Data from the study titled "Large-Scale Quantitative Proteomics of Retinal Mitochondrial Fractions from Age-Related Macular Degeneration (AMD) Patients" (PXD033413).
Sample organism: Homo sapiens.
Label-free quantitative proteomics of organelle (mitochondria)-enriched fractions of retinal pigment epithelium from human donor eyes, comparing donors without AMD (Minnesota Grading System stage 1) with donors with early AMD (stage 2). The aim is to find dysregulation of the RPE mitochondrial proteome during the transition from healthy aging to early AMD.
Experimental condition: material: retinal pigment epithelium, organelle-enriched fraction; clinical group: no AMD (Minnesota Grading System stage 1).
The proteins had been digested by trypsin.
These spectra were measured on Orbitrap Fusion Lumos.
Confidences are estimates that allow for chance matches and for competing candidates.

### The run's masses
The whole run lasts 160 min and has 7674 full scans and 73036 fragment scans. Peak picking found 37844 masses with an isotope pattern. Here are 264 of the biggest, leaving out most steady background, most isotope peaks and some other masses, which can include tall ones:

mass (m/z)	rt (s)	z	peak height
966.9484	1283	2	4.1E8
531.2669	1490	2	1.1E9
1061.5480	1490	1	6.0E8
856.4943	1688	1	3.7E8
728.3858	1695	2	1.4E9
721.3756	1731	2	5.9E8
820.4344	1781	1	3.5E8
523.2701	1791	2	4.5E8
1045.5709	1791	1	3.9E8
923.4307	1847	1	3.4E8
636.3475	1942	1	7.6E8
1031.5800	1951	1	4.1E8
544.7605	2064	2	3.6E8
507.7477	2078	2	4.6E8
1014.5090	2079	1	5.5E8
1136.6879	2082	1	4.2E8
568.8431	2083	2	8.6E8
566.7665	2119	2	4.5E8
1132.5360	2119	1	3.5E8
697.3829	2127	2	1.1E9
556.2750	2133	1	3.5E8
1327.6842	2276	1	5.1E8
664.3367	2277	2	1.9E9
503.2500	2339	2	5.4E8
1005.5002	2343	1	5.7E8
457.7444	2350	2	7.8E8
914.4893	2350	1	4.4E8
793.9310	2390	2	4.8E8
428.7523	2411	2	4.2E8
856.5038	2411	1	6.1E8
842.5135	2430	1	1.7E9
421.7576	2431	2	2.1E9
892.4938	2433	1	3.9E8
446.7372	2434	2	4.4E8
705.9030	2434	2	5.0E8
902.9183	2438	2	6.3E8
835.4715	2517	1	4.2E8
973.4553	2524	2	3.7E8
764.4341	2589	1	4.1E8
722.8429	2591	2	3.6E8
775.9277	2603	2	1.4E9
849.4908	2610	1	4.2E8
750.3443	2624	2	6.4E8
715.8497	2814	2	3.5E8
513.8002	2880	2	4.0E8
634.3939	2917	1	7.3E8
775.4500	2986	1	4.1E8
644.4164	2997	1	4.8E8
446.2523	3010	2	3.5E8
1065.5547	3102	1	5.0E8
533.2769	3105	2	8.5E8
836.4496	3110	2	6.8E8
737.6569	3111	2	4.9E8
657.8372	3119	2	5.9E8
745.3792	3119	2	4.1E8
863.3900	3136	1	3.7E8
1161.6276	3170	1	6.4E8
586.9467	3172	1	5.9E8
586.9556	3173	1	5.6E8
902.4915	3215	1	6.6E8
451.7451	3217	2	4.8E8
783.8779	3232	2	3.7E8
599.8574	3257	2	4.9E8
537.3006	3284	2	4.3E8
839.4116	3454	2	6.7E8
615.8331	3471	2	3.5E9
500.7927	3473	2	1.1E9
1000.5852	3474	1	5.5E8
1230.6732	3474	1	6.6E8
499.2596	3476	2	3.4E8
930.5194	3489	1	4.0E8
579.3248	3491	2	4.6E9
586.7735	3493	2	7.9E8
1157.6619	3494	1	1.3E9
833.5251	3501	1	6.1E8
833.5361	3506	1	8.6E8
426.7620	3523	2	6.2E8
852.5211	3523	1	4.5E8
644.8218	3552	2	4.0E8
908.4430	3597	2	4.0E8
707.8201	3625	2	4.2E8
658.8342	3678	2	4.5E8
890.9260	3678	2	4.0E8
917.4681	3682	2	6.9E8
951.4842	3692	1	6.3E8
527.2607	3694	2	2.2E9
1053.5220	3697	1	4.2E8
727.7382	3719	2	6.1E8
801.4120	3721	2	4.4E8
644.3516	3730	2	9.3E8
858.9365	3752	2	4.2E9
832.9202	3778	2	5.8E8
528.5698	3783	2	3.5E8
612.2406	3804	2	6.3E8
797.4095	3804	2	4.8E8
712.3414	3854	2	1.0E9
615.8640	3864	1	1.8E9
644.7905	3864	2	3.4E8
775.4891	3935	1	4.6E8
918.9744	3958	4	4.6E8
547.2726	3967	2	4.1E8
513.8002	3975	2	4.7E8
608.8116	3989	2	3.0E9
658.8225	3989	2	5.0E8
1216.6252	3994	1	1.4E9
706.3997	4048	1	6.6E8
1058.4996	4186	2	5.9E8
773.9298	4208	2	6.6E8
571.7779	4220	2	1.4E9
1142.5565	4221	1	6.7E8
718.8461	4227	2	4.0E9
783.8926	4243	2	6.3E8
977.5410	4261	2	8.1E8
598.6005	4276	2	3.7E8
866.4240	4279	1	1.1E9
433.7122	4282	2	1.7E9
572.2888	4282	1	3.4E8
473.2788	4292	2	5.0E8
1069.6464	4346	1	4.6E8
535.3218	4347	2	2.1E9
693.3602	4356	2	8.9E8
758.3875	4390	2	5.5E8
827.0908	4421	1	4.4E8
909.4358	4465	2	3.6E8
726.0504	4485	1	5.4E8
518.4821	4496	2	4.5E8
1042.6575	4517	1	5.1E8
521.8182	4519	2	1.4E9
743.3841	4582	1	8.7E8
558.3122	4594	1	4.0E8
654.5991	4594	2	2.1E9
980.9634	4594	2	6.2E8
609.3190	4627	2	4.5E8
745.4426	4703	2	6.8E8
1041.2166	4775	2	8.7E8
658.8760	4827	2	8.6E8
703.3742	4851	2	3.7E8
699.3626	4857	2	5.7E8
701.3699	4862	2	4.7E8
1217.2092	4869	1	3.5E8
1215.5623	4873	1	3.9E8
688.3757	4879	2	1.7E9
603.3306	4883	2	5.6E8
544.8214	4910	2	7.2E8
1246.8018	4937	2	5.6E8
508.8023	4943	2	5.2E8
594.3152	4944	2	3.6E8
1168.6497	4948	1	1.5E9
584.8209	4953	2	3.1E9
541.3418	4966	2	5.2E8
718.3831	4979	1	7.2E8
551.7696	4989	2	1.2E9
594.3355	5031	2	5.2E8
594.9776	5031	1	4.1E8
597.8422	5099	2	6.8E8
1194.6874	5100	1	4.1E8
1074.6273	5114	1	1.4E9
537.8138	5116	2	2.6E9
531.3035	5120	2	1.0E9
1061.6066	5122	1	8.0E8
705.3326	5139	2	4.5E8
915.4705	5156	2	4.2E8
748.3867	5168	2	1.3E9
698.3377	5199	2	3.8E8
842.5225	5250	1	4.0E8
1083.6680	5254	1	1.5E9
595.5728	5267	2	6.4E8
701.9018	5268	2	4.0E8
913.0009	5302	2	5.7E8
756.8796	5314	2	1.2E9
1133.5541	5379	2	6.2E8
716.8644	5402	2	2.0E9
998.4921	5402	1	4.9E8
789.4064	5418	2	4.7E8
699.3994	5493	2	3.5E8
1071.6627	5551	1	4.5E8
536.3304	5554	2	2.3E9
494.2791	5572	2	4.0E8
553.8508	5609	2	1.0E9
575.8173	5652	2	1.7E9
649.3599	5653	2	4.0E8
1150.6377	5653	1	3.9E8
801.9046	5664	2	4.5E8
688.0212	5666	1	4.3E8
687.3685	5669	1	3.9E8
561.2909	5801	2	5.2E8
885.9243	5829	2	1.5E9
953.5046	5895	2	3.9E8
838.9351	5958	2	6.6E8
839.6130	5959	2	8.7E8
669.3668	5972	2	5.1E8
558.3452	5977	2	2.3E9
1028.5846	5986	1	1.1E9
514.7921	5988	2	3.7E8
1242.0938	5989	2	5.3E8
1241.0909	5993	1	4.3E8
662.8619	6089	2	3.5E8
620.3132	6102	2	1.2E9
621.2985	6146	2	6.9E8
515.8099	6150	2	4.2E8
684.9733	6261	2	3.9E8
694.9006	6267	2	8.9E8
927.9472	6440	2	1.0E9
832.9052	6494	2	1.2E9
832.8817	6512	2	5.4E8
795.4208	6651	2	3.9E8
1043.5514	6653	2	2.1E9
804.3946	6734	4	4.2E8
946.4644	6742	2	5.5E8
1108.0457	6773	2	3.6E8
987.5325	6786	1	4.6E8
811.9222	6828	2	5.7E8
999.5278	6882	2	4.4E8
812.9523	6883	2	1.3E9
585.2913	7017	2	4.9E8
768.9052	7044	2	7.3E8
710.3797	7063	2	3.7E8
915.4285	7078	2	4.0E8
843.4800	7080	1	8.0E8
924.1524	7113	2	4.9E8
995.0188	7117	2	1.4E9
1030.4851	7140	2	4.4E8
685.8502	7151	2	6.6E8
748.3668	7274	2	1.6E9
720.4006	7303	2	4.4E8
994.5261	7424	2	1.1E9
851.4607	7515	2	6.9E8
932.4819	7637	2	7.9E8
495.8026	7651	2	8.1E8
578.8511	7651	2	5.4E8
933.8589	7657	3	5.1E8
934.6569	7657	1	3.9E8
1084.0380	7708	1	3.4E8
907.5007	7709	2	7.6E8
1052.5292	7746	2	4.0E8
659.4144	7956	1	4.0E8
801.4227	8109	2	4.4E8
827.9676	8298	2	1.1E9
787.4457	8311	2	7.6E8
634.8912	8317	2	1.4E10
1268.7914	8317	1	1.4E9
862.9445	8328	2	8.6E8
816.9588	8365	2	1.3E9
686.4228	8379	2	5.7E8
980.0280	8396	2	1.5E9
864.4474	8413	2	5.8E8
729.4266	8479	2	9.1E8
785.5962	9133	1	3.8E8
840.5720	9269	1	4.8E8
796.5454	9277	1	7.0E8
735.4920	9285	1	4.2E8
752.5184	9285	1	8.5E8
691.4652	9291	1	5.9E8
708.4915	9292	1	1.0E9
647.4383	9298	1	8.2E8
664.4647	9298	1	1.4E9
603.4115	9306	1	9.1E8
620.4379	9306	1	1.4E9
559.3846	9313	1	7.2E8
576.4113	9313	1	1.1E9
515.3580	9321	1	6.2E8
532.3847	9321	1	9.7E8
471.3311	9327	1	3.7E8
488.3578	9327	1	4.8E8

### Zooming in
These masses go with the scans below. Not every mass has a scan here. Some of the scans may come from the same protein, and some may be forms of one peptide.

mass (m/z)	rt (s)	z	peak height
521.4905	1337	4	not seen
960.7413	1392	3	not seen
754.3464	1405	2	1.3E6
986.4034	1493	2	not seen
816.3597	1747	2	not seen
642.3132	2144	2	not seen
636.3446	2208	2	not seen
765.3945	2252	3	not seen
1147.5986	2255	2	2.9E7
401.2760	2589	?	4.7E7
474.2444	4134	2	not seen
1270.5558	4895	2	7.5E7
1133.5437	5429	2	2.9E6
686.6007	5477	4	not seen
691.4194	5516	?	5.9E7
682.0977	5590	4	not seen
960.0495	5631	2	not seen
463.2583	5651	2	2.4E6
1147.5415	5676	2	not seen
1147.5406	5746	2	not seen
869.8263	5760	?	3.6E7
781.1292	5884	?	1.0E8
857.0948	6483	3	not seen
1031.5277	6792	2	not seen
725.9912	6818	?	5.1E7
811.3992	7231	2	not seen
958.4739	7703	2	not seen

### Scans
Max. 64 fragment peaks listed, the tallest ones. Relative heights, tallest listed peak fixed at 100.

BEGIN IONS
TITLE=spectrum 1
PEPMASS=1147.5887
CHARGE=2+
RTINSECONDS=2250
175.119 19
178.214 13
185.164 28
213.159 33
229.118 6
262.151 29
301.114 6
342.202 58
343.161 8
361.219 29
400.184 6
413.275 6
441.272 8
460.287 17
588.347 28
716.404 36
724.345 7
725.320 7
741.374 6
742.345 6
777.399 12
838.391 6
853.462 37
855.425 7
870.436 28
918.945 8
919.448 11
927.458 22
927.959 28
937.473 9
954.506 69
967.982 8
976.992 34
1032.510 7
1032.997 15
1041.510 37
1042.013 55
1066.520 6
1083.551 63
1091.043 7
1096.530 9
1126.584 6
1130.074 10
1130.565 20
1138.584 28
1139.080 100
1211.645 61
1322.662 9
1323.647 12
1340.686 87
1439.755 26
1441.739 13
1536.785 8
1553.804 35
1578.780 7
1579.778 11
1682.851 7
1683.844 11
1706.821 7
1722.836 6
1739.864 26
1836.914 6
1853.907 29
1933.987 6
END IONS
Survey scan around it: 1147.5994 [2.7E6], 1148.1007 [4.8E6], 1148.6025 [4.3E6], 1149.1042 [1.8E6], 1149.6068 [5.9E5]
Annotation: {"175.119": "y1 +R", "262.151": "y2 +S", "361.219": "y3 +V", "460.287": "y4 +V", "588.347": "y5 +Q", "716.404": "y6 +Q", "853.462": "y7 +H", "1439.755": "y12", "1553.804": "y13 +N", "777.399": "y13^2", "1682.851": "y14 +E", "1739.864": "y15 +G", "870.436": "y15^2", "1853.907": "y16 +N", "927.458": "y16^2", "976.992": "y17^2 +V", "1041.510": "y18^2 +E", "1091.043": "y19^2 +V", "213.159": "b2 +LV", "342.202": "b3 +E", "441.272": "b4 +V", "741.374": "b7 +NGE", "855.425": "b8 +N", "1211.645": "b11 +VEK", "1340.686": "b12 +E", "1441.739": "b13 +T", "1578.780": "b14 +H", "1706.821": "b15 +Q", "1933.987": "b17 +QV", "1536.785": "y13-NH3", "1722.836": "y15-NH3", "918.945": "y16-NH3^2", "967.982": "y17-H2O^2", "1032.510": "y18-H2O^2", "1032.997": "y18-NH3^2", "724.345": "b7-NH3", "838.391": "b8-NH3", "937.473": "b9-NH3", "1066.520": "b10-NH3", "1322.662": "b12-H2O", "1323.647": "b12-NH3", "185.164": "a2", "413.275": "a4", "1138.584": "parent-H2O^2", "1139.080": "parent-NH3^2", "229.118": "internal VE", "301.114": "internal NGE", "343.161": "internal EVN", "400.184": "internal EVNG", "919.448": "y16-NH3^2+i", "927.959": "y16^2+i", "1042.013": "y18^2+i", "1579.778": "b14+i", "1683.844": "y14+i"}
Matches:
1) LVEVNGENVEKETHQQVVSR (confidence 0.99)
Protein: Na(+)/H(+) exchange regulatory cofactor NHE-RF1 (NHERF1, O14745)

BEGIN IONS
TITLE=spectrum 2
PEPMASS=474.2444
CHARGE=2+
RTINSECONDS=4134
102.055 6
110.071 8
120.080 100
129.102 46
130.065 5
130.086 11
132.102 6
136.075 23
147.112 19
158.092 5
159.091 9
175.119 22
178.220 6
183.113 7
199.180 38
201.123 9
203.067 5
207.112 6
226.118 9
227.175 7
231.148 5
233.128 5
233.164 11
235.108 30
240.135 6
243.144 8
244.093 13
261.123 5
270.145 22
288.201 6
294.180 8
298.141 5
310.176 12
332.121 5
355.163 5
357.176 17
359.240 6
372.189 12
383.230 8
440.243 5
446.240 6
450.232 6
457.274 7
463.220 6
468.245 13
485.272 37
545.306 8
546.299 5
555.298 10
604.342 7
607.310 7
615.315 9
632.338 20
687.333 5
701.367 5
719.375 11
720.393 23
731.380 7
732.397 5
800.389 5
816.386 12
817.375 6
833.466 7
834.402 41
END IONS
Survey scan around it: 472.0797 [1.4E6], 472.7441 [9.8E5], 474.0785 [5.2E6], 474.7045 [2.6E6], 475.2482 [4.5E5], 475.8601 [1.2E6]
Annotation: {"132.102": "y1 +L", "463.220": "y4 +FSN(-17.03)", "243.144": "b2 +KN", "372.189": "b3 +E", "485.272": "b4 +L", "632.338": "b5 +F", "719.375": "b6 +S", "816.386": "b7 +N(-17.03)", "298.141": "y3-H2O", "687.333": "y6-H2O", "226.118": "b2-NH3", "355.163": "b3-NH3", "468.245": "b4-NH3", "615.315": "b5-NH3", "701.367": "b6-H2O", "457.274": "a4", "604.342": "a5", "332.121": "internal FSN(-17.03)", "357.176": "internal NEL", "102.055": "Imm-E", "120.080": "Imm-F"}
Matches:
1) KNELFSN(-17.03)L (confidence 0.90)
Protein: Na(+)/H(+) exchange regulatory cofactor NHE-RF1 (NHERF1, O14745)

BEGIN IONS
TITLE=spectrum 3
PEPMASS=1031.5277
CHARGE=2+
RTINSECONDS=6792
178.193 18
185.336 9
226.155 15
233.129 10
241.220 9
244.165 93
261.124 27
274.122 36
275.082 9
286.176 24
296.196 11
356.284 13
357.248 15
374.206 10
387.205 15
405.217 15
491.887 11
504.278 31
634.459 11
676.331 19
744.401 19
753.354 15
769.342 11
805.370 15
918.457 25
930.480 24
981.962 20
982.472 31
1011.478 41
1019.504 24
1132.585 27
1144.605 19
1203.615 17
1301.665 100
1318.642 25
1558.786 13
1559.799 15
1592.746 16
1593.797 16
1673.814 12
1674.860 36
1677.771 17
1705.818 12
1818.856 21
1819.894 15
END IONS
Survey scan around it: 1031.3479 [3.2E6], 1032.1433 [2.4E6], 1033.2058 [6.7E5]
Annotation: {"244.165": "y2 +PK", "357.248": "y3 +L", "744.401": "y6 +C(+57.02)NL", "930.480": "y8 +AD", "1144.605": "y10 +TL", "1558.786": "y14", "1673.814": "y15 +D", "504.278": "b4", "676.331": "b6 +GD", "805.370": "b7 +E", "918.457": "b8 +L", "1019.504": "b9 +T", "1132.585": "b10 +L", "1203.615": "b11 +A", "1318.642": "b12 +D", "1592.746": "b14 +C(+57.02)N", "1705.818": "b15 +L", "226.155": "y2-H2O", "275.082": "internal C(+57.02)N", "286.176": "internal TLA", "1559.799": "y14+i"}
Matches:
1) KFLDGDELTLADC(+57.02)NLLPK (confidence 0.99)
Protein: Chloride intracellular channel protein 6 (CLIC6, Q96NY7) (or a close relative)

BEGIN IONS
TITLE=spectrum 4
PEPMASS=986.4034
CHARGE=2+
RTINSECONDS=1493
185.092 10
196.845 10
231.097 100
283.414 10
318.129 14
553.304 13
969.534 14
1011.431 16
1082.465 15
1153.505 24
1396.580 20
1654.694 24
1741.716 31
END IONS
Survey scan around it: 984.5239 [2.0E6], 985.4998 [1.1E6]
Annotation: {"231.097": "y2 +PD", "318.129": "y3 +S", "185.092": "b2 +SP", "1011.431": "b9", "1082.465": "b10 +A", "1153.505": "b11 +A", "1396.580": "b14 +GGE", "1654.694": "b16 +EE", "1741.716": "b17 +S"}
Matches:
1) SPEGPREEEAAGGEEESPD (confidence 0.90)
Protein: Chloride intracellular channel protein 6 (CLIC6, Q96NY7)

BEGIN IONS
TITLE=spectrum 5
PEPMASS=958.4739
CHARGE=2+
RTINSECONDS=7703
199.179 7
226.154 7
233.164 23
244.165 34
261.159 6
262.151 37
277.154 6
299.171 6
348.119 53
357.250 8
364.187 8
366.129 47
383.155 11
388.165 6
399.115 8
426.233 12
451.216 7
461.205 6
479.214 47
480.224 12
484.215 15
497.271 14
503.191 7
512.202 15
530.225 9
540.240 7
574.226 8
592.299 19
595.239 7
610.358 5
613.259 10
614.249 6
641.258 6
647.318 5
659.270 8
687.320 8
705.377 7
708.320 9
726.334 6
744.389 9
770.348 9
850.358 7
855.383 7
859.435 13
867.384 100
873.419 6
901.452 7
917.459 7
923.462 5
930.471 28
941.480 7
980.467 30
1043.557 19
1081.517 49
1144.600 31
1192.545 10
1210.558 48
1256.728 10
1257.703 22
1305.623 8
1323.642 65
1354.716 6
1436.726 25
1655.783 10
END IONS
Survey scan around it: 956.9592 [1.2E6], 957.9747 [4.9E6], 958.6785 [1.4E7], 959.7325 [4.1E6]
Annotation: {"244.165": "y2 +PK", "357.250": "y3 +L", "859.435": "y7", "930.471": "y8 +A", "1043.557": "y9 +L", "1144.600": "y10 +T", "1257.703": "y11 +L", "1655.783": "y15", "261.159": "b2 +FL", "530.225": "b5 +D(-18.01)GD", "659.270": "b6 +E", "226.154": "y2-H2O", "641.258": "b6-H2O", "855.383": "b8-H2O", "233.164": "a2", "383.155": "internal LD(-18.01)GD", "388.165": "internal C(+57.02)NL", "399.115": "internal D(-18.01)GDE", "503.191": "internal DC(+57.02)NL"}
Matches:
1) FLD(-18.01)GDELTLADC(+57.02)NLLPK (confidence 0.45)
2) FLDGD(-18.01)ELTLADC(+57.02)NLLPK (confidence 0.45)
Protein: Chloride intracellular channel protein 6 (CLIC6, Q96NY7) (or a close relative)
Probable second peptide in the scan: DSYLILETLPTEYDSR, 2+, precursor 957.97. Ions: y2 262.151, b3 366.129, b4 479.214, y4 540.240, b5 592.299, b6 705.377, y7 867.384, y8 980.467, y9 1081.517, y10 1210.558, y11 1323.642, y12 1436.726

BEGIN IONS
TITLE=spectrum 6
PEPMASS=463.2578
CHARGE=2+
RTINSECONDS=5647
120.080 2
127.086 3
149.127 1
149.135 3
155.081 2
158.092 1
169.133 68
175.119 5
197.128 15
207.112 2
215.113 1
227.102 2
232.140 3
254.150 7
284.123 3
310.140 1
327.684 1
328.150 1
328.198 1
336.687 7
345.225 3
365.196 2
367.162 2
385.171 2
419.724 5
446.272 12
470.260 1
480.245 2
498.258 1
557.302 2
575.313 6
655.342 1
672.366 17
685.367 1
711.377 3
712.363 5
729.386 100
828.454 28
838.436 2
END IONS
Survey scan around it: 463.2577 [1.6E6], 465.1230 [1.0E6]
Annotation: {"175.119": "y1 +R", "232.140": "y2 +G", "345.225": "y3 +L", "446.272": "y4 +T", "575.313": "y5 +E", "672.366": "y6 +P", "336.687": "y6^2", "729.386": "y7 +G", "365.196": "y7^2", "828.454": "y8 +V", "197.128": "b2 +PV", "254.150": "b3 +G", "480.245": "b5 +PE", "158.092": "y1-NH3", "215.113": "y2-NH3", "328.198": "y3-NH3", "557.302": "y5-H2O", "655.342": "y6-NH3", "327.684": "y6-H2O^2", "711.377": "y7-H2O", "712.363": "y7-NH3", "169.133": "a2", "127.086": "internal GP-CO", "155.081": "internal GP", "227.102": "internal PE", "284.123": "internal GPE", "310.140": "internal PET-H2O", "328.150": "internal PET", "385.171": "internal GPET", "498.258": "internal PETLG"}
Matches:
1) PVGPETLGR (confidence 0.99)
Protein: ATP synthase F(1) complex subunit beta, mitochondrial (ATP5F1B, P06576)

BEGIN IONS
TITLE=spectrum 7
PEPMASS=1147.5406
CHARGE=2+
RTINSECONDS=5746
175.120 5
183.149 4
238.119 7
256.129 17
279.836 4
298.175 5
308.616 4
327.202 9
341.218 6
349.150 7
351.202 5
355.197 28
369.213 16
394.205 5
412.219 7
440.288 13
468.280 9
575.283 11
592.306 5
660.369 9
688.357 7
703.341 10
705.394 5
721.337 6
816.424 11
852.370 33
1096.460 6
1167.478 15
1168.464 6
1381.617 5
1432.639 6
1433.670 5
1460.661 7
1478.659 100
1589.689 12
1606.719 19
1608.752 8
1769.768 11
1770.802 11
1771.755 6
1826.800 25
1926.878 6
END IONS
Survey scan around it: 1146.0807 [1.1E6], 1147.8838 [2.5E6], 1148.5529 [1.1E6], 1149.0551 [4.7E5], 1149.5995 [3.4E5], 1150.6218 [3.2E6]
Annotation: {"175.120": "y1 +R", "721.337": "y6", "852.370": "y7 +M", "1096.460": "y9 +T(+27.99)D", "1167.478": "y10 +A", "1381.617": "y12 +TL", "1478.659": "y13 +P", "1606.719": "y14 +Q", "1769.768": "y15 +Y", "1826.800": "y16 +G", "298.175": "b3 +IPS", "369.213": "b4 +A", "468.280": "b5 +V", "688.357": "b7 +GY", "816.424": "b8 +Q", "1460.661": "y13-H2O", "1589.689": "y14-NH3", "351.202": "b4-H2O", "183.149": "a2", "341.218": "a4", "440.288": "a5", "660.369": "a7", "238.119": "internal PSA-H2O", "256.129": "internal PSA", "349.150": "internal GYQ", "355.197": "internal PSAV", "412.219": "internal PSAVG", "575.283": "internal PSAVGY"}
Matches:
1) IPSAVGYQPTLAT(+27.99)DMGTMQER (confidence 0.85)
Protein: ATP synthase F(1) complex subunit beta, mitochondrial (ATP5F1B, P06576)

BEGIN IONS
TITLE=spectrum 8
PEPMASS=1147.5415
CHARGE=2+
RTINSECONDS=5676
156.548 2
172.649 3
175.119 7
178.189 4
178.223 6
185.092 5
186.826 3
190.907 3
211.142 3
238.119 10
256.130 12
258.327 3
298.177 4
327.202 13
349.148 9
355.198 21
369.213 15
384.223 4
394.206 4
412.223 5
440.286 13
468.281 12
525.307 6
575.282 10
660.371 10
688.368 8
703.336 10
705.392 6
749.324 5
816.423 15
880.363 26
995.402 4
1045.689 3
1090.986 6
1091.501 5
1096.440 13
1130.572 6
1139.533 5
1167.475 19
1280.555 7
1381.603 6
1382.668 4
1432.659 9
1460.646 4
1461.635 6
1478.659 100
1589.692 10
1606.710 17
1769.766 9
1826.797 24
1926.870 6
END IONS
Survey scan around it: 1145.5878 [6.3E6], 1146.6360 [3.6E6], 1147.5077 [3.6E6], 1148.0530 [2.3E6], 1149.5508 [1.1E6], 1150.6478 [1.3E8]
Same precursor as scan 7. A modification may sit on another residue here, which would move the fragments between the two sites. The peaks in common include that scan's y1, y9, y10, y12, y13, y14, y15 and y16.
Annotation: {"175.119": "y1 +R", "749.324": "y6", "880.363": "y7 +M", "995.402": "y8 +D", "1096.440": "y9 +T", "1167.475": "y10 +A", "1280.555": "y11 +L", "1381.603": "y12 +T", "1478.659": "y13 +P", "1606.710": "y14 +Q", "1769.766": "y15 +Y", "1826.797": "y16 +G", "1090.986": "y20^2", "211.142": "b2 +IP", "298.177": "b3 +S", "369.213": "b4 +A", "468.281": "b5 +V", "525.307": "b6 +G", "688.368": "b7 +Y", "816.423": "b8 +Q", "1460.646": "y13-H2O", "1461.635": "y13-NH3", "1589.692": "y14-NH3", "440.286": "a5", "660.371": "a7", "185.092": "internal PS", "238.119": "internal PSA-H2O", "256.130": "internal PSA", "349.148": "internal GYQ", "355.198": "internal PSAV", "575.282": "internal PSAVGY"}
Matches:
1) IPSAVGYQPTLATDMGT(+27.99)MQER (confidence 0.80)
Protein: ATP synthase F(1) complex subunit beta, mitochondrial (ATP5F1B, P06576), if the peptide is right

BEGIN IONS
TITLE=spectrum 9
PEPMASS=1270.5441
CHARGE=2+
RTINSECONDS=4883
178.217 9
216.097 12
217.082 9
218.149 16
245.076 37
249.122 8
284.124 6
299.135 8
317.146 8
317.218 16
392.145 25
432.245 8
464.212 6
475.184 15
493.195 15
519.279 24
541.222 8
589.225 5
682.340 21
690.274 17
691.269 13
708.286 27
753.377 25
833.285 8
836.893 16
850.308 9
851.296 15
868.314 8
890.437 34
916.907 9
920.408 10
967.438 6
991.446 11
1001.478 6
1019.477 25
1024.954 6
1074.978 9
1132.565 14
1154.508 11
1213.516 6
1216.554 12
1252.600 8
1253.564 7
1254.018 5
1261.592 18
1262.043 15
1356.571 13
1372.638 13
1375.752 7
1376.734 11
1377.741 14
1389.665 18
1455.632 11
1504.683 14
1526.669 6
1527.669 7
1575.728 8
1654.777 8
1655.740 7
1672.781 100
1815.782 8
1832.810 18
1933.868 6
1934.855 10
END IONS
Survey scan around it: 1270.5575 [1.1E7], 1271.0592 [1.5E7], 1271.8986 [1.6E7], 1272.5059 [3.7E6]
Annotation: {"218.149": "y2 +AK", "317.218": "y3 +V", "432.245": "y4 +D", "519.279": "y5 +S", "682.340": "y6 +Y", "753.377": "y7 +A", "890.437": "y8 +H", "1019.477": "y9 +E", "1132.565": "y10 +I", "1389.665": "y12 +QE", "1504.683": "y13 +D", "1575.728": "y14 +A", "1672.781": "y15 +P", "836.893": "y15^2", "1832.810": "y16 +C(+57.02)", "916.907": "y16^2", "1933.868": "y17 +T", "967.438": "y17^2", "1074.978": "y19^2 +TN", "245.076": "b2 +DE", "392.145": "b3 +F", "493.195": "b4 +T", "708.286": "b6 +NT", "868.314": "b7 +C(+57.02)", "1372.638": "y12-NH3", "1654.777": "y15-H2O", "1655.740": "y15-NH3", "1815.782": "y16-NH3", "475.184": "b4-H2O", "589.225": "b5-H2O", "690.274": "b6-H2O", "850.308": "b7-H2O", "217.082": "a2", "1262.043": "parent-NH3^2", "216.097": "internal TN", "249.122": "internal FT", "284.124": "internal PAD", "299.135": "internal TNT-H2O", "317.146": "internal TNT", "464.212": "internal FTNT", "541.222": "internal PADQE", "1934.855": "y17+i"}
Matches:
1) DEFTNTC(+57.02)PADQEIEHAYSDVAK (confidence 0.99)
Protein: Chloride intracellular channel protein 6 (CLIC6, Q96NY7)

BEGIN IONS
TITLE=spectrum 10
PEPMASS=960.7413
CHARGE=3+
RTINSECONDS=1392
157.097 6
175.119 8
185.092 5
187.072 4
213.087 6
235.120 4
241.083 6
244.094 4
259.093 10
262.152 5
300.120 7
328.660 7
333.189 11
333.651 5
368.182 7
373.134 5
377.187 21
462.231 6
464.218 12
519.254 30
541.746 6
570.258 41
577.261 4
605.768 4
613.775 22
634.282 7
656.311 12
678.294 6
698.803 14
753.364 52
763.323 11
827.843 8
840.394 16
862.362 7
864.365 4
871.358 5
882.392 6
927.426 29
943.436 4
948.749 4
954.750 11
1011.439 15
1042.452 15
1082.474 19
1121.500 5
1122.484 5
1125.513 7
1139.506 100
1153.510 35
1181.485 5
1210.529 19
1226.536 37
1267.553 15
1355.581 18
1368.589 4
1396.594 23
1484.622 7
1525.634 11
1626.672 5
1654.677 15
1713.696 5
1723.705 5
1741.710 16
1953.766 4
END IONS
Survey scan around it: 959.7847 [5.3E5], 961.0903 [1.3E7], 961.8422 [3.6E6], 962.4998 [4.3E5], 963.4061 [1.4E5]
Relative to scan 4, the neutral mass is about 908.41 Da heavier. Shared peaks include scan 4's b2, b9, b10, b11, b14, b16 and b17. Shifted by that mass: scan 4's y2 to 1139.506 (y11 here), y3 to 1226.536 (y12 here).
Annotation: {"175.119": "y1 +R", "262.152": "y2 +S", "333.189": "y3 +A", "462.231": "y4 +E", "519.254": "y5 +G", "656.311": "y6 +H", "328.660": "y6^2", "840.394": "y8 +SP", "927.426": "y9 +S", "464.218": "y9^2", "1042.452": "y10 +D", "1139.506": "y11 +P", "570.258": "y11^2", "1226.536": "y12 +S", "613.775": "y12^2", "1355.581": "y13 +E", "678.294": "y13^2", "1484.622": "y14 +E", "864.365": "y17^2 +GGE", "185.092": "b2 +SP", "882.392": "b8", "1011.439": "b9 +E", "1082.474": "b10 +A", "541.746": "b10^2", "1153.510": "b11 +A", "577.261": "b11^2", "1210.529": "b12 +G", "605.768": "b12^2", "1267.553": "b13 +G", "634.282": "b13^2", "1396.594": "b14 +E", "698.803": "b14^2", "1525.634": "b15 +E", "763.323": "b15^2", "1654.677": "b16 +E", "827.843": "b16^2", "1741.710": "b17 +S", "871.358": "b17^2", "1181.485": "b23^2", "1121.500": "y11-H2O", "1122.484": "y11-NH3", "1723.705": "b17-H2O", "862.362": "b17-H2O^2", "157.097": "a2", "1125.513": "a11", "954.750": "parent-H2O^3", "187.072": "internal EG", "213.087": "internal PD", "235.120": "internal PH", "241.083": "internal EE-H2O", "244.094": "internal GGE", "259.093": "internal EE", "300.120": "internal SPD", "373.134": "internal GGEE"}
Matches:
1) SPEGPREEEAAGGEEESPDSSPHGEASR (confidence 0.99)
Protein: Chloride intracellular channel protein 6 (CLIC6, Q96NY7)

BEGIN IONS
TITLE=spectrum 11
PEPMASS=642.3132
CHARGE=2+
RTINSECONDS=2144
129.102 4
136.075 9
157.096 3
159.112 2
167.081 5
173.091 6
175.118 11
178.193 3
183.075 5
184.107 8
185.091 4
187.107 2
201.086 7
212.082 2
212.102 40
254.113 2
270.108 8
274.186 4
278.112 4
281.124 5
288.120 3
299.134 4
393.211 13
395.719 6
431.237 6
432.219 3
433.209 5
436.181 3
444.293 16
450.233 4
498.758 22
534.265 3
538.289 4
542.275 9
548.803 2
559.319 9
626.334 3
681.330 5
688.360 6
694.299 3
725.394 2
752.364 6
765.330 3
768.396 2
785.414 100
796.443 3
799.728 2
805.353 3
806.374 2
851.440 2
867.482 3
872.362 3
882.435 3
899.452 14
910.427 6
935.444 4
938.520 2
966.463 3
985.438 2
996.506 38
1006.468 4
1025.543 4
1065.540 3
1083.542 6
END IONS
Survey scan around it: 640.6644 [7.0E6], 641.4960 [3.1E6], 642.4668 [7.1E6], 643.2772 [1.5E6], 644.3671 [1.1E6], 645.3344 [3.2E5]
Annotation: {"175.118": "y1 +R", "274.186": "y2 +V", "444.293": "y4 +GI", "559.319": "y5 +D", "688.360": "y6 +E", "785.414": "y7 +P", "393.211": "y7^2", "899.452": "y8 +N", "450.233": "y8^2", "996.506": "y9 +P", "498.758": "y9^2", "1083.542": "y10 +S", "542.275": "y10^2", "201.086": "b2 +EA", "288.120": "b3 +S", "768.396": "y7-NH3", "882.435": "y8-NH3", "1065.540": "y10-H2O", "183.075": "b2-H2O", "270.108": "b3-H2O", "173.091": "a2", "157.096": "internal SP-CO", "167.081": "internal SP-H2O", "184.107": "internal PN-CO", "185.091": "internal SP", "212.102": "internal PN", "281.124": "internal SPN-H2O", "299.134": "internal SPN"}
Matches:
1) EASPNPEDGIVR (confidence 0.99)
Protein: Plexin-B2 (PLXNB2, O15031)

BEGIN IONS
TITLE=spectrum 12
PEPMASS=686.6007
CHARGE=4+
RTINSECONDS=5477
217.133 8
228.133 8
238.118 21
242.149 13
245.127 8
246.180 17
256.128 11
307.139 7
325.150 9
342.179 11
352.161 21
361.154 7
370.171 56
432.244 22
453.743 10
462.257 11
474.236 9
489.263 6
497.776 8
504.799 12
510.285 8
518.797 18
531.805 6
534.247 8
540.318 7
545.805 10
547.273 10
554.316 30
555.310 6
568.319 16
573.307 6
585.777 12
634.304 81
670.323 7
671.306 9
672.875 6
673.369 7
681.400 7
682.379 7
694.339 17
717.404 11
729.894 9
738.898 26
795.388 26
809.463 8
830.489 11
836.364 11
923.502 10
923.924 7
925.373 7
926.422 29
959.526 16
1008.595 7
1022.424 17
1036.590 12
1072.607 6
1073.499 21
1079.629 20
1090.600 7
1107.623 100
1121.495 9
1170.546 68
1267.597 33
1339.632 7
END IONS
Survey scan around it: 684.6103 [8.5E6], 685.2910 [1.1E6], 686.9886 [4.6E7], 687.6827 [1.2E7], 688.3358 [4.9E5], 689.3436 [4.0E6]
Annotation: {"246.180": "y2 +VK", "432.244": "y4 +GE", "547.273": "y5 +D", "694.339": "y6 +F", "795.388": "y7 +T", "926.422": "y8 +M", "1073.499": "y9 +F", "1170.546": "y10 +P", "585.777": "y10^2", "1267.597": "y11 +P", "634.304": "y11^2", "568.319": "b5", "681.400": "b6 +L", "809.463": "b7 +Q", "923.502": "b8 +N", "462.257": "b8^2", "1036.590": "b9 +L", "518.797": "b9^2", "1107.623": "b10 +A", "554.316": "b10^2", "738.898": "b14^2", "453.743": "b8-NH3^2", "510.285": "b9-NH3^2", "1090.600": "b10-NH3", "545.805": "b10-NH3^2", "672.875": "b13-H2O^2", "673.369": "b13-NH3^2", "729.894": "b14-H2O^2", "1008.595": "a9", "1079.629": "a10", "217.133": "internal PF-CO", "228.133": "internal NL", "238.118": "internal PGT-H2O", "242.149": "internal LQ", "245.127": "internal PF", "256.128": "internal PGT", "342.179": "internal PPF", "370.171": "internal PGTN"}
Matches:
1) RKPADLQNLAPGTNPPFMTFDGEVK (confidence 0.99)
Protein: Chloride intracellular channel protein 6 (CLIC6, Q96NY7)

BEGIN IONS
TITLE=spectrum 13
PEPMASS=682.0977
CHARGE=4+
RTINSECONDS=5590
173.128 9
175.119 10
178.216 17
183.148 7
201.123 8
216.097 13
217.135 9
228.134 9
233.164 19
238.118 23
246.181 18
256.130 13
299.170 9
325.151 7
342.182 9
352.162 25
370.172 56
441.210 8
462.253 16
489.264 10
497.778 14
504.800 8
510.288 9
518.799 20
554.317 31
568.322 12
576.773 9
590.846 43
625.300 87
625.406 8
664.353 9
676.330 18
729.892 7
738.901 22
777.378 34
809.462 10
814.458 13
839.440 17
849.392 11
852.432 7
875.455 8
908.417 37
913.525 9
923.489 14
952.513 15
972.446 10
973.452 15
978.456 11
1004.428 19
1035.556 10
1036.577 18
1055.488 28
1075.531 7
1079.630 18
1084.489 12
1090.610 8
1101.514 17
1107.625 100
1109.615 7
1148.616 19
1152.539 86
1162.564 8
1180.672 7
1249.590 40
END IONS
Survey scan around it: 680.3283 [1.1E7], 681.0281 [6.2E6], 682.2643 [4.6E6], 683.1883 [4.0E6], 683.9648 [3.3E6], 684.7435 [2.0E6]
Relative to scan 12, this peptide measures about 18.01 Da lighter. The peaks in common include that scan's b5, b7, b8^2, b9^2, b10, b10^2, b14^2 and y2. Moved by the same mass: scan 12's y6 to 676.330, y7 to 777.378, y8 to 908.417, y9 to 1055.488, y10 to 1152.539.
Annotation: {"246.181": "y2 +VK", "676.330": "y6", "777.378": "y7 +T", "908.417": "y8 +M", "1055.488": "y9 +F", "1152.539": "y10 +P", "576.773": "y10^2", "1249.590": "y11 +P", "625.300": "y11^2", "568.322": "b5", "809.462": "b7 +LQ", "462.253": "b8^2 +N", "518.799": "b9^2 +L", "1107.625": "b10 +A", "554.317": "b10^2", "738.901": "b14^2", "256.130": "y5-H2O^2", "510.288": "b9-NH3^2", "729.892": "b14-H2O^2", "1079.630": "a10", "216.097": "internal TN", "228.134": "internal NL", "299.170": "internal NLA", "342.182": "internal PPF", "370.172": "internal PGTN"}
Matches:
1) RKPADLQNLAPGTNPPFMTFD(-18.01)GEVK (confidence 0.75)
2) RKPADLQNLAPGTNPPFMTFDGE(-18.01)VK (confidence 0.10)
Protein: Chloride intracellular channel protein 6 (CLIC6, Q96NY7)

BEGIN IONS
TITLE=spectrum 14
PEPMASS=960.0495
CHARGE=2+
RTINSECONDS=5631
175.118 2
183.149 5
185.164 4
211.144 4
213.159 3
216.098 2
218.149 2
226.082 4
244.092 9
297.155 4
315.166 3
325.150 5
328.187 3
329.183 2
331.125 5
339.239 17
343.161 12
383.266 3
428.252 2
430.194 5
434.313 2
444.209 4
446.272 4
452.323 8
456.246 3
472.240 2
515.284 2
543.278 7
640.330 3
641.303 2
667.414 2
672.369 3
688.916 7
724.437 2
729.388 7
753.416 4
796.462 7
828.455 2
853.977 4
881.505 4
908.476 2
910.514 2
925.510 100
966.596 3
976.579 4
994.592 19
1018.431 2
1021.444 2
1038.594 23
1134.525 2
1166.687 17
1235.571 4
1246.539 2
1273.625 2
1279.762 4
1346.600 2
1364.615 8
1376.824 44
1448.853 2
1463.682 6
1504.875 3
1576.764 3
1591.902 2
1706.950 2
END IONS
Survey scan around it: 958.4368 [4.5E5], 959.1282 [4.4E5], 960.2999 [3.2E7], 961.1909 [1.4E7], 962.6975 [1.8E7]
Against scan 6, the neutral mass is about 993.58 Da heavier. Shared peaks include scan 6's y1, y4, y6, y7 and y8.
Annotation: {"175.118": "y1 +R", "446.272": "y4 +TLG", "672.369": "y6 +PE", "729.388": "y7 +G", "828.455": "y8 +V", "925.510": "y9 +P", "1038.594": "y10 +I", "1166.687": "y11 +K", "1279.762": "y12 +I", "1376.824": "y13 +P", "688.916": "y13^2", "724.437": "y14^2 +A", "1504.875": "y15 +G", "1591.902": "y16 +S", "796.462": "y16^2", "1706.950": "y17 +D", "853.977": "y17^2", "910.514": "y18^2 +L", "213.159": "b2 +VL", "328.187": "b3 +D", "472.240": "b5 +SG", "543.278": "b6 +A", "640.330": "b7 +P", "753.416": "b8 +I", "881.505": "b9 +K", "994.592": "b10 +I", "908.476": "y9-NH3", "976.579": "b10-H2O", "185.164": "a2", "515.284": "a6", "966.596": "a10", "183.149": "internal PI-CO", "211.144": "internal PI", "216.098": "internal SGA", "331.125": "internal DSGA", "339.239": "internal PIK", "452.323": "internal PIKI"}
Matches:
1) VLDSGAPIKIPVGPETLGR (confidence 0.99)
Protein: ATP synthase F(1) complex subunit beta, mitochondrial (ATP5F1B, P06576)

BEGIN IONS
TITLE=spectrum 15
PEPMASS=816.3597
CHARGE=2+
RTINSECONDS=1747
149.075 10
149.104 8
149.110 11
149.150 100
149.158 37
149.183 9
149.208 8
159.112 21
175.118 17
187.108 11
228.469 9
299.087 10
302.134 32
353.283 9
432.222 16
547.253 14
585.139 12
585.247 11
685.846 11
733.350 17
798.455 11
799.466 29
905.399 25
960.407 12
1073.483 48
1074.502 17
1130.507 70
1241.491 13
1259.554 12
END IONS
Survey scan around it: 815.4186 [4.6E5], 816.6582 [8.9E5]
Annotation: {"175.118": "y1 +R", "432.222": "y4 +AEG", "547.253": "y5 +D", "733.350": "y7 +SV", "905.399": "y9 +GD", "1073.483": "y11 +PA", "1130.507": "y12 +G", "1259.554": "y13 +E", "187.108": "b2 +SV", "302.134": "b3 +D", "159.112": "a2"}
Matches:
1) SVDAEGPAGDSVDAEGR (confidence 0.99)
Protein: Chloride intracellular channel protein 6 (CLIC6, Q96NY7)

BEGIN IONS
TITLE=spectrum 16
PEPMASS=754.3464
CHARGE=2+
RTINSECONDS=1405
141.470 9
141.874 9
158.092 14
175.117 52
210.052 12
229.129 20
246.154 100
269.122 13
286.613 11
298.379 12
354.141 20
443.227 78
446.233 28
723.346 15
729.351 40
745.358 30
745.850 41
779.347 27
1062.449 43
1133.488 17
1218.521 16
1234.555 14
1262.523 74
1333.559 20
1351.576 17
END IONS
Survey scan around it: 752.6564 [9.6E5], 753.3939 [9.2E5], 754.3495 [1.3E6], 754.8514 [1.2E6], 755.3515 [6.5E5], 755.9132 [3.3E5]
Annotation: {"175.117": "y1 +R", "246.154": "y2 +A", "446.233": "y4 +AE", "729.351": "y7 +GPE", "443.227": "y8^2 +R", "354.141": "b5", "779.347": "b9", "1062.449": "b12 +GPE", "1133.488": "b13 +A", "1262.523": "b14 +E", "1333.559": "b15 +A", "158.092": "y1-NH3", "229.129": "y2-NH3", "269.122": "internal GGGP"}
Matches:
1) (-18.01)-EAGGGGPDRGPEAEAR (confidence 0.35)
Protein: Chloride intracellular channel protein 6 (CLIC6, Q96NY7), if the peptide is right

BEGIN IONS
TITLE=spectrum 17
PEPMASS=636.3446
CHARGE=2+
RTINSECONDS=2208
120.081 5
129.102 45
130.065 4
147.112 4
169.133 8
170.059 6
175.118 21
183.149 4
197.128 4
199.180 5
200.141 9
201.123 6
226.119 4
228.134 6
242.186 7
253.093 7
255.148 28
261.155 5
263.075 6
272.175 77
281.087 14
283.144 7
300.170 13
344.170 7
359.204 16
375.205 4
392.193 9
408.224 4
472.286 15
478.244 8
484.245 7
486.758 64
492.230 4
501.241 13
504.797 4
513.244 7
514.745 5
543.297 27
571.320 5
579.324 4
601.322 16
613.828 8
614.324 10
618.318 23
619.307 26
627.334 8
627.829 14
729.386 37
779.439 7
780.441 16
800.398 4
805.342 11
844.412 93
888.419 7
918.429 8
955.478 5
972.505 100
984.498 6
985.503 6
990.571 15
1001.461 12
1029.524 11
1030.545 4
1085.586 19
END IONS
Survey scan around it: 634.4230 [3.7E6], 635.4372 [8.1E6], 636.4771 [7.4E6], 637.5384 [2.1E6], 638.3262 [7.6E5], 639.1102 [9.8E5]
Annotation: {"175.118": "y1 +R", "844.412": "y7", "972.505": "y8 +K", "486.758": "y8^2", "1085.586": "y9 +L", "543.297": "y9^2", "300.170": "b2 +WL", "614.324": "b5 +KEG", "984.498": "b8 +QNQ", "955.478": "y8-NH3", "478.244": "y8-NH3^2", "272.175": "a2", "627.334": "parent-H2O^2", "627.829": "parent-NH3^2", "484.245": "internal QNQL", "985.503": "b8+i"}
Matches:
1) WLKEGQNQLR (confidence 0.90)
2) WLKDQELSPR (confidence 0.05)
Protein: Amyloid beta precursor protein binding family B member 1 (APBB1, O00213)

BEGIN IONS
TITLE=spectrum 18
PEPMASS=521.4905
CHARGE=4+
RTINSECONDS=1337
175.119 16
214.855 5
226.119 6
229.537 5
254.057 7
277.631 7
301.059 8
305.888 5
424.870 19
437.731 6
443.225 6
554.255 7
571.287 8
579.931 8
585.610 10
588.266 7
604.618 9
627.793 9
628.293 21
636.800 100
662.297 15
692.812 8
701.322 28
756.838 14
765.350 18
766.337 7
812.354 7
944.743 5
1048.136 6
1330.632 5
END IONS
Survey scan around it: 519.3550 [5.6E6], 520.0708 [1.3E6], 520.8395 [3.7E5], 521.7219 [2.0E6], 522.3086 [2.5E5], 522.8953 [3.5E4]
Annotation: {"175.119": "y1 +R", "437.731": "y6^2", "588.266": "y9^2 +GED", "636.800": "y10^2 +P", "424.870": "y10^3", "701.322": "y11^2 +E", "765.350": "y12^2 +Q", "585.610": "y14^3 +PQ", "604.618": "y15^3 +G", "554.255": "b6", "812.354": "b15^2", "627.793": "y10-H2O^2", "628.293": "y10-NH3^2", "692.812": "y11-NH3^2", "756.838": "y12-NH3^2", "226.119": "internal PQ"}
Matches:
1) VGDGPQQEPGEDEERRER (confidence 0.99)
Protein: Chloride intracellular channel protein 6 (CLIC6, Q96NY7)

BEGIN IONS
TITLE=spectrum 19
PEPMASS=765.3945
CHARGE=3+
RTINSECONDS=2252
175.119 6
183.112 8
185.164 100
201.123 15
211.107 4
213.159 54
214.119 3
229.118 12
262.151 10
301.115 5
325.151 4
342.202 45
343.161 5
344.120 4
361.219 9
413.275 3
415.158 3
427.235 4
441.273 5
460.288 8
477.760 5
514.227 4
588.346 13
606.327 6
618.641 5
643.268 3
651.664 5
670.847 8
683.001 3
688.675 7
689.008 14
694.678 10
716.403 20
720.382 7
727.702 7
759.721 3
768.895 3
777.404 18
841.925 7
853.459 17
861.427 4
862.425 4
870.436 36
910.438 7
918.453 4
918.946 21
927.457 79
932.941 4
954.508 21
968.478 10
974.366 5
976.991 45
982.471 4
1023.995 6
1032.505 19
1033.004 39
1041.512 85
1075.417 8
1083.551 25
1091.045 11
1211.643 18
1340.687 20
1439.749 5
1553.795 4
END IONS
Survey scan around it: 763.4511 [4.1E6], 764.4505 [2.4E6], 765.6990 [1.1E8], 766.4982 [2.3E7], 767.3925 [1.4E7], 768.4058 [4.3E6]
The same neutral mass as scan 1, in a different charge state and at about the same time. The peaks in common include scan 1's y12, y13, y13^2, y15^2, y16^2, y17^2, y18^2 and y19^2.
Annotation: {"175.119": "y1 +R", "262.151": "y2 +S", "361.219": "y3 +V", "460.288": "y4 +V", "588.346": "y5 +Q", "716.403": "y6 +Q", "853.459": "y7 +H", "427.235": "y7^2", "954.508": "y8 +T", "477.760": "y8^2", "1439.749": "y12", "720.382": "y12^2", "1553.795": "y13 +N", "777.404": "y13^2", "841.925": "y14^2 +E", "870.436": "y15^2 +G", "927.457": "y16^2 +N", "976.991": "y17^2 +V", "651.664": "y17^3", "1041.512": "y18^2 +E", "694.678": "y18^3", "1091.045": "y19^2 +V", "727.702": "y19^3", "213.159": "b2 +LV", "342.202": "b3 +E", "441.273": "b4 +V", "768.895": "y13-NH3^2", "861.427": "y15-H2O^2", "918.453": "y16-H2O^2", "918.946": "y16-NH3^2", "968.478": "y17-NH3^2", "1032.505": "y18-H2O^2", "1033.004": "y18-NH3^2", "185.164": "a2", "413.275": "a4", "759.721": "parent-NH3^3", "201.123": "internal VE-CO", "211.107": "internal VE-H2O", "214.119": "internal VN", "229.118": "internal VE", "301.115": "internal NGE", "325.151": "internal EVN-H2O", "343.161": "internal EVN", "415.158": "internal NGEN"}
Matches:
1) LVEVNGENVEKETHQQVVSR (confidence 0.99)
Protein: Na(+)/H(+) exchange regulatory cofactor NHE-RF1 (NHERF1, O14745)

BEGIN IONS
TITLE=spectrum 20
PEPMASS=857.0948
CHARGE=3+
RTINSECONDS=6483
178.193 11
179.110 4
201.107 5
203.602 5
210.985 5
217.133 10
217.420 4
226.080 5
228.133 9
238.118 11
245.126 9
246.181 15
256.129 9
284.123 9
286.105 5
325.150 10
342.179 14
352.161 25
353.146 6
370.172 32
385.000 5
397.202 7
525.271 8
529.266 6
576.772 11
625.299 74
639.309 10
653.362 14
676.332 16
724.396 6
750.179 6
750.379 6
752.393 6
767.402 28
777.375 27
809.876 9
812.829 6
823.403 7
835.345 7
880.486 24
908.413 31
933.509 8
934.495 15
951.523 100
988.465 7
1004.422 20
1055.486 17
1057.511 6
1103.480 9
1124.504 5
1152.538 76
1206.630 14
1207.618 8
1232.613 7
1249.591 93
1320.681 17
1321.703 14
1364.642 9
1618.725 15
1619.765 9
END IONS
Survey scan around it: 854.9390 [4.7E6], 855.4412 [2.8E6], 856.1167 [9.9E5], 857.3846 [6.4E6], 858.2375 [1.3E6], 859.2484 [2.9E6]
Annotation: {"246.181": "y2 +VK", "529.266": "y5 +D(-18.01)GE", "676.332": "y6 +F", "777.375": "y7 +T", "908.413": "y8 +M", "1055.486": "y9 +F", "1152.538": "y10 +P", "576.772": "y10^2", "1249.591": "y11 +P", "625.299": "y11^2", "809.876": "y15^2", "653.362": "b6", "767.402": "b7 +N", "880.486": "b8 +L", "951.523": "b9 +A", "1206.630": "b12 +PGT", "1320.681": "b13 +N", "179.110": "y3-H2O^2", "256.129": "y5-H2O^2", "750.379": "b7-NH3", "933.509": "b9-H2O", "934.495": "b9-NH3", "217.133": "internal PF-CO", "228.133": "internal NL", "245.126": "internal PF", "284.123": "internal PAD", "342.179": "internal PPF", "370.172": "internal PGTN", "639.309": "internal PADLQN"}
Matches:
1) KPADLQNLAPGTNPPFMTFD(-18.01)GEVK (confidence 0.75)
2) KPADLQNLAPGTNPPFMTFDGE(-18.01)VK (confidence 0.15)
Protein: Chloride intracellular channel protein 6 (CLIC6, Q96NY7)

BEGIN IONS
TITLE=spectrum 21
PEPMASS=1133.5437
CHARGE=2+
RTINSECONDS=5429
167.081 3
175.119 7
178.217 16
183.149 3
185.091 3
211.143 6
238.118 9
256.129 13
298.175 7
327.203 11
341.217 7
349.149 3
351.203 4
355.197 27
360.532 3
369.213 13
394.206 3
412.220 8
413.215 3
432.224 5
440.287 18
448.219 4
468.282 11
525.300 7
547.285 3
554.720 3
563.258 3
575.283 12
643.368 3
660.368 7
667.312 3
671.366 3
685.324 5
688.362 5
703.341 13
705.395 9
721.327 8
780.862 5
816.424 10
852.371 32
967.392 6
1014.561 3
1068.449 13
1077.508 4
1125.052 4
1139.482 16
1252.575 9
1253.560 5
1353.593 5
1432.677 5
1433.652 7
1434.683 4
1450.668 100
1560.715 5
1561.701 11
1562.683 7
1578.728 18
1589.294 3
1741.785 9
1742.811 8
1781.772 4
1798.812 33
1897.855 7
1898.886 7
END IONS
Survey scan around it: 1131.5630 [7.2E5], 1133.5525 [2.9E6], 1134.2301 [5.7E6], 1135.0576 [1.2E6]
Against scan 7, this peptide measures about 27.99 Da lighter. The peaks in common include that scan's b3, b4, b5, b7, b8, y1, y6 and y7. Shifted by that mass: that scan's y9 to 1068.449, y10 to 1139.482, y12 to 1353.593, y13 to 1450.668, y14 to 1578.728.
Annotation: {"175.119": "y1 +R", "432.224": "y3 +QE", "563.258": "y4 +M", "721.327": "y6 +GT", "852.371": "y7 +M", "967.392": "y8 +D", "1068.449": "y9 +T", "1139.482": "y10 +A", "1252.575": "y11 +L", "1353.593": "y12 +T", "1450.668": "y13 +P", "1578.728": "y14 +Q", "1741.785": "y15 +Y", "1798.812": "y16 +G", "1897.855": "y17 +V", "211.143": "b2 +IP", "298.175": "b3 +S", "369.213": "b4 +A", "468.282": "b5 +V", "525.300": "b6 +G", "688.362": "b7 +Y", "816.424": "b8 +Q", "1432.677": "y13-H2O", "1433.652": "y13-NH3", "1560.715": "y14-H2O", "1561.701": "y14-NH3", "780.862": "y14-H2O^2", "1781.772": "y16-NH3", "351.203": "b4-H2O", "183.149": "a2", "341.217": "a4", "440.287": "a5", "660.368": "a7", "167.081": "internal PS-H2O", "185.091": "internal PS", "238.118": "internal PSA-H2O", "256.129": "internal PSA", "349.149": "internal GYQ", "355.197": "internal PSAV", "412.220": "internal PSAVG", "448.219": "internal VGYQ", "575.283": "internal PSAVGY"}
Matches:
1) IPSAVGYQPTLATDMGTMQER (confidence 0.99)
Protein: ATP synthase F(1) complex subunit beta, mitochondrial (ATP5F1B, P06576)

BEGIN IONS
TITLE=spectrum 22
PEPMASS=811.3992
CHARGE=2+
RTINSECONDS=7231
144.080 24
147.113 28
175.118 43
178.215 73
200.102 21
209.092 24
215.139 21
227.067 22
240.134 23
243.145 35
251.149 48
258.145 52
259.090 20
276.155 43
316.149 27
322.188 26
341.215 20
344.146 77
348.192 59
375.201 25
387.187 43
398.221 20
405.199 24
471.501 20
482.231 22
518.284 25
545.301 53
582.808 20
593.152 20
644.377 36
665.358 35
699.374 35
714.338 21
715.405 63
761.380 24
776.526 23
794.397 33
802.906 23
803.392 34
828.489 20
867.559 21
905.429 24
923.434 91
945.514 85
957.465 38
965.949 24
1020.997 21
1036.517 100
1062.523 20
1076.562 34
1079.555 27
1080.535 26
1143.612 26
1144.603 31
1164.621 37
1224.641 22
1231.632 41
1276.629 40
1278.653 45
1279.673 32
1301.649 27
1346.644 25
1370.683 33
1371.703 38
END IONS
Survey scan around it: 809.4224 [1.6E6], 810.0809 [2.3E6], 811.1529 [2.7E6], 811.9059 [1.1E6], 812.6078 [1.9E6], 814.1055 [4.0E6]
Annotation: {"147.113": "y1 +K", "276.155": "y2 +E", "405.199": "y3 +E", "518.284": "y4 +L", "665.358": "y5 +F", "794.397": "y6 +E", "923.434": "y7 +E", "1036.517": "y8 +I", "1164.621": "y9 +K", "582.808": "y9^2", "1278.653": "y10 +N", "344.146": "b3 +(+27.99)-TDV", "699.374": "b6 +NKI", "957.465": "b8 +EE", "1346.644": "b11 +FLE", "258.145": "y2-H2O", "387.187": "y3-H2O", "905.429": "y7-H2O", "227.067": "b2-H2O", "316.149": "a3"}
Matches:
1) (+27.99)-TDVNKIEEFLEEK (confidence 0.80)
2) T(+27.99)DVNKIEEFLEEK (confidence 0.10)
Protein: Chloride intracellular channel protein 6 (CLIC6, Q96NY7)

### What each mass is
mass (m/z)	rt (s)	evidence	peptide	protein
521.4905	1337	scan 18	VGDGPQQEPGEDEERRER	CLIC6
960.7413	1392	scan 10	SPEGPREEEAAGGEEESPDSSPHGEASR	CLIC6
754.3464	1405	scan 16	(-18.01)-EAGGGGPDRGPEAEAR (only a guess)	CLIC6, if the peptide is right
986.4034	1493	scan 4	SPEGPREEEAAGGEEESPD	CLIC6
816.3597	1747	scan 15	SVDAEGPAGDSVDAEGR	CLIC6
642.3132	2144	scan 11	EASPNPEDGIVR	PLXNB2
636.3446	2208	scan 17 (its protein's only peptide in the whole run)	WLKEGQNQLR	APBB1 (rests on one peptide)
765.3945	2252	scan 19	LVEVNGENVEKETHQQVVSR	NHERF1
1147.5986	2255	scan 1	LVEVNGENVEKETHQQVVSR	NHERF1
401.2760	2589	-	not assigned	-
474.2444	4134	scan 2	KNELFSN(-17.03)L	NHERF1
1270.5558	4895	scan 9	DEFTNTC(+57.02)PADQEIEHAYSDVAK	CLIC6
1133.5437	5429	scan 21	IPSAVGYQPTLATDMGTMQER	ATP5F1B
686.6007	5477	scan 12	RKPADLQNLAPGTNPPFMTFDGEVK	CLIC6
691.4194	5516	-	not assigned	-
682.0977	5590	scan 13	RKPADLQNLAPGTNPPFMTFD(-18.01)GEVK (site uncertain)	CLIC6
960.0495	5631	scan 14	VLDSGAPIKIPVGPETLGR	ATP5F1B
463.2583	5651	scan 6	PVGPETLGR	ATP5F1B
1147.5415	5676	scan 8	IPSAVGYQPTLATDMGT(+27.99)MQER (uncertain)	ATP5F1B, if the peptide is right
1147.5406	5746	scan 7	IPSAVGYQPTLAT(+27.99)DMGTMQER	ATP5F1B
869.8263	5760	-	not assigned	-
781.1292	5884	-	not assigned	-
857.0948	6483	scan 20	KPADLQNLAPGTNPPFMTFD(-18.01)GEVK (site uncertain)	CLIC6
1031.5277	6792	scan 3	KFLDGDELTLADC(+57.02)NLLPK	CLIC6 (or a close relative)
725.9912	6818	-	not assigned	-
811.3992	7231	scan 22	(+27.99)-TDVNKIEEFLEEK (site uncertain)	CLIC6
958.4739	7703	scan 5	FLD(-18.01)GDELTLADC(+57.02)NLLPK (site uncertain)	CLIC6 (or a close relative)

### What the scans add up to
- Scans 1, 2 and 19: 2 peptides of Na(+)/H(+) exchange regulatory cofactor NHE-RF1 (NHERF1, O14745). These scans cover residues 59-78 and 351-358 of its 358 residues.
- Scans 3, 4, 5, 9, 10, 12, 13, 15, 18, 20 and 22: 10 peptides of Chloride intracellular channel protein 6 (CLIC6, Q96NY7). These scans cover residues 229-245, 359-404, 513-550, 629-646 and 680-701 of its 704 residues. 2 of the peptides could also come from a close relative. Scan 16 may belong here too.
- Scans 6, 7, 14 and 21: 3 peptides of ATP synthase F(1) complex subunit beta, mitochondrial (ATP5F1B, P06576). These scans cover residues 125-143 and 325-345 of its 529 residues. Scan 8 may belong here too.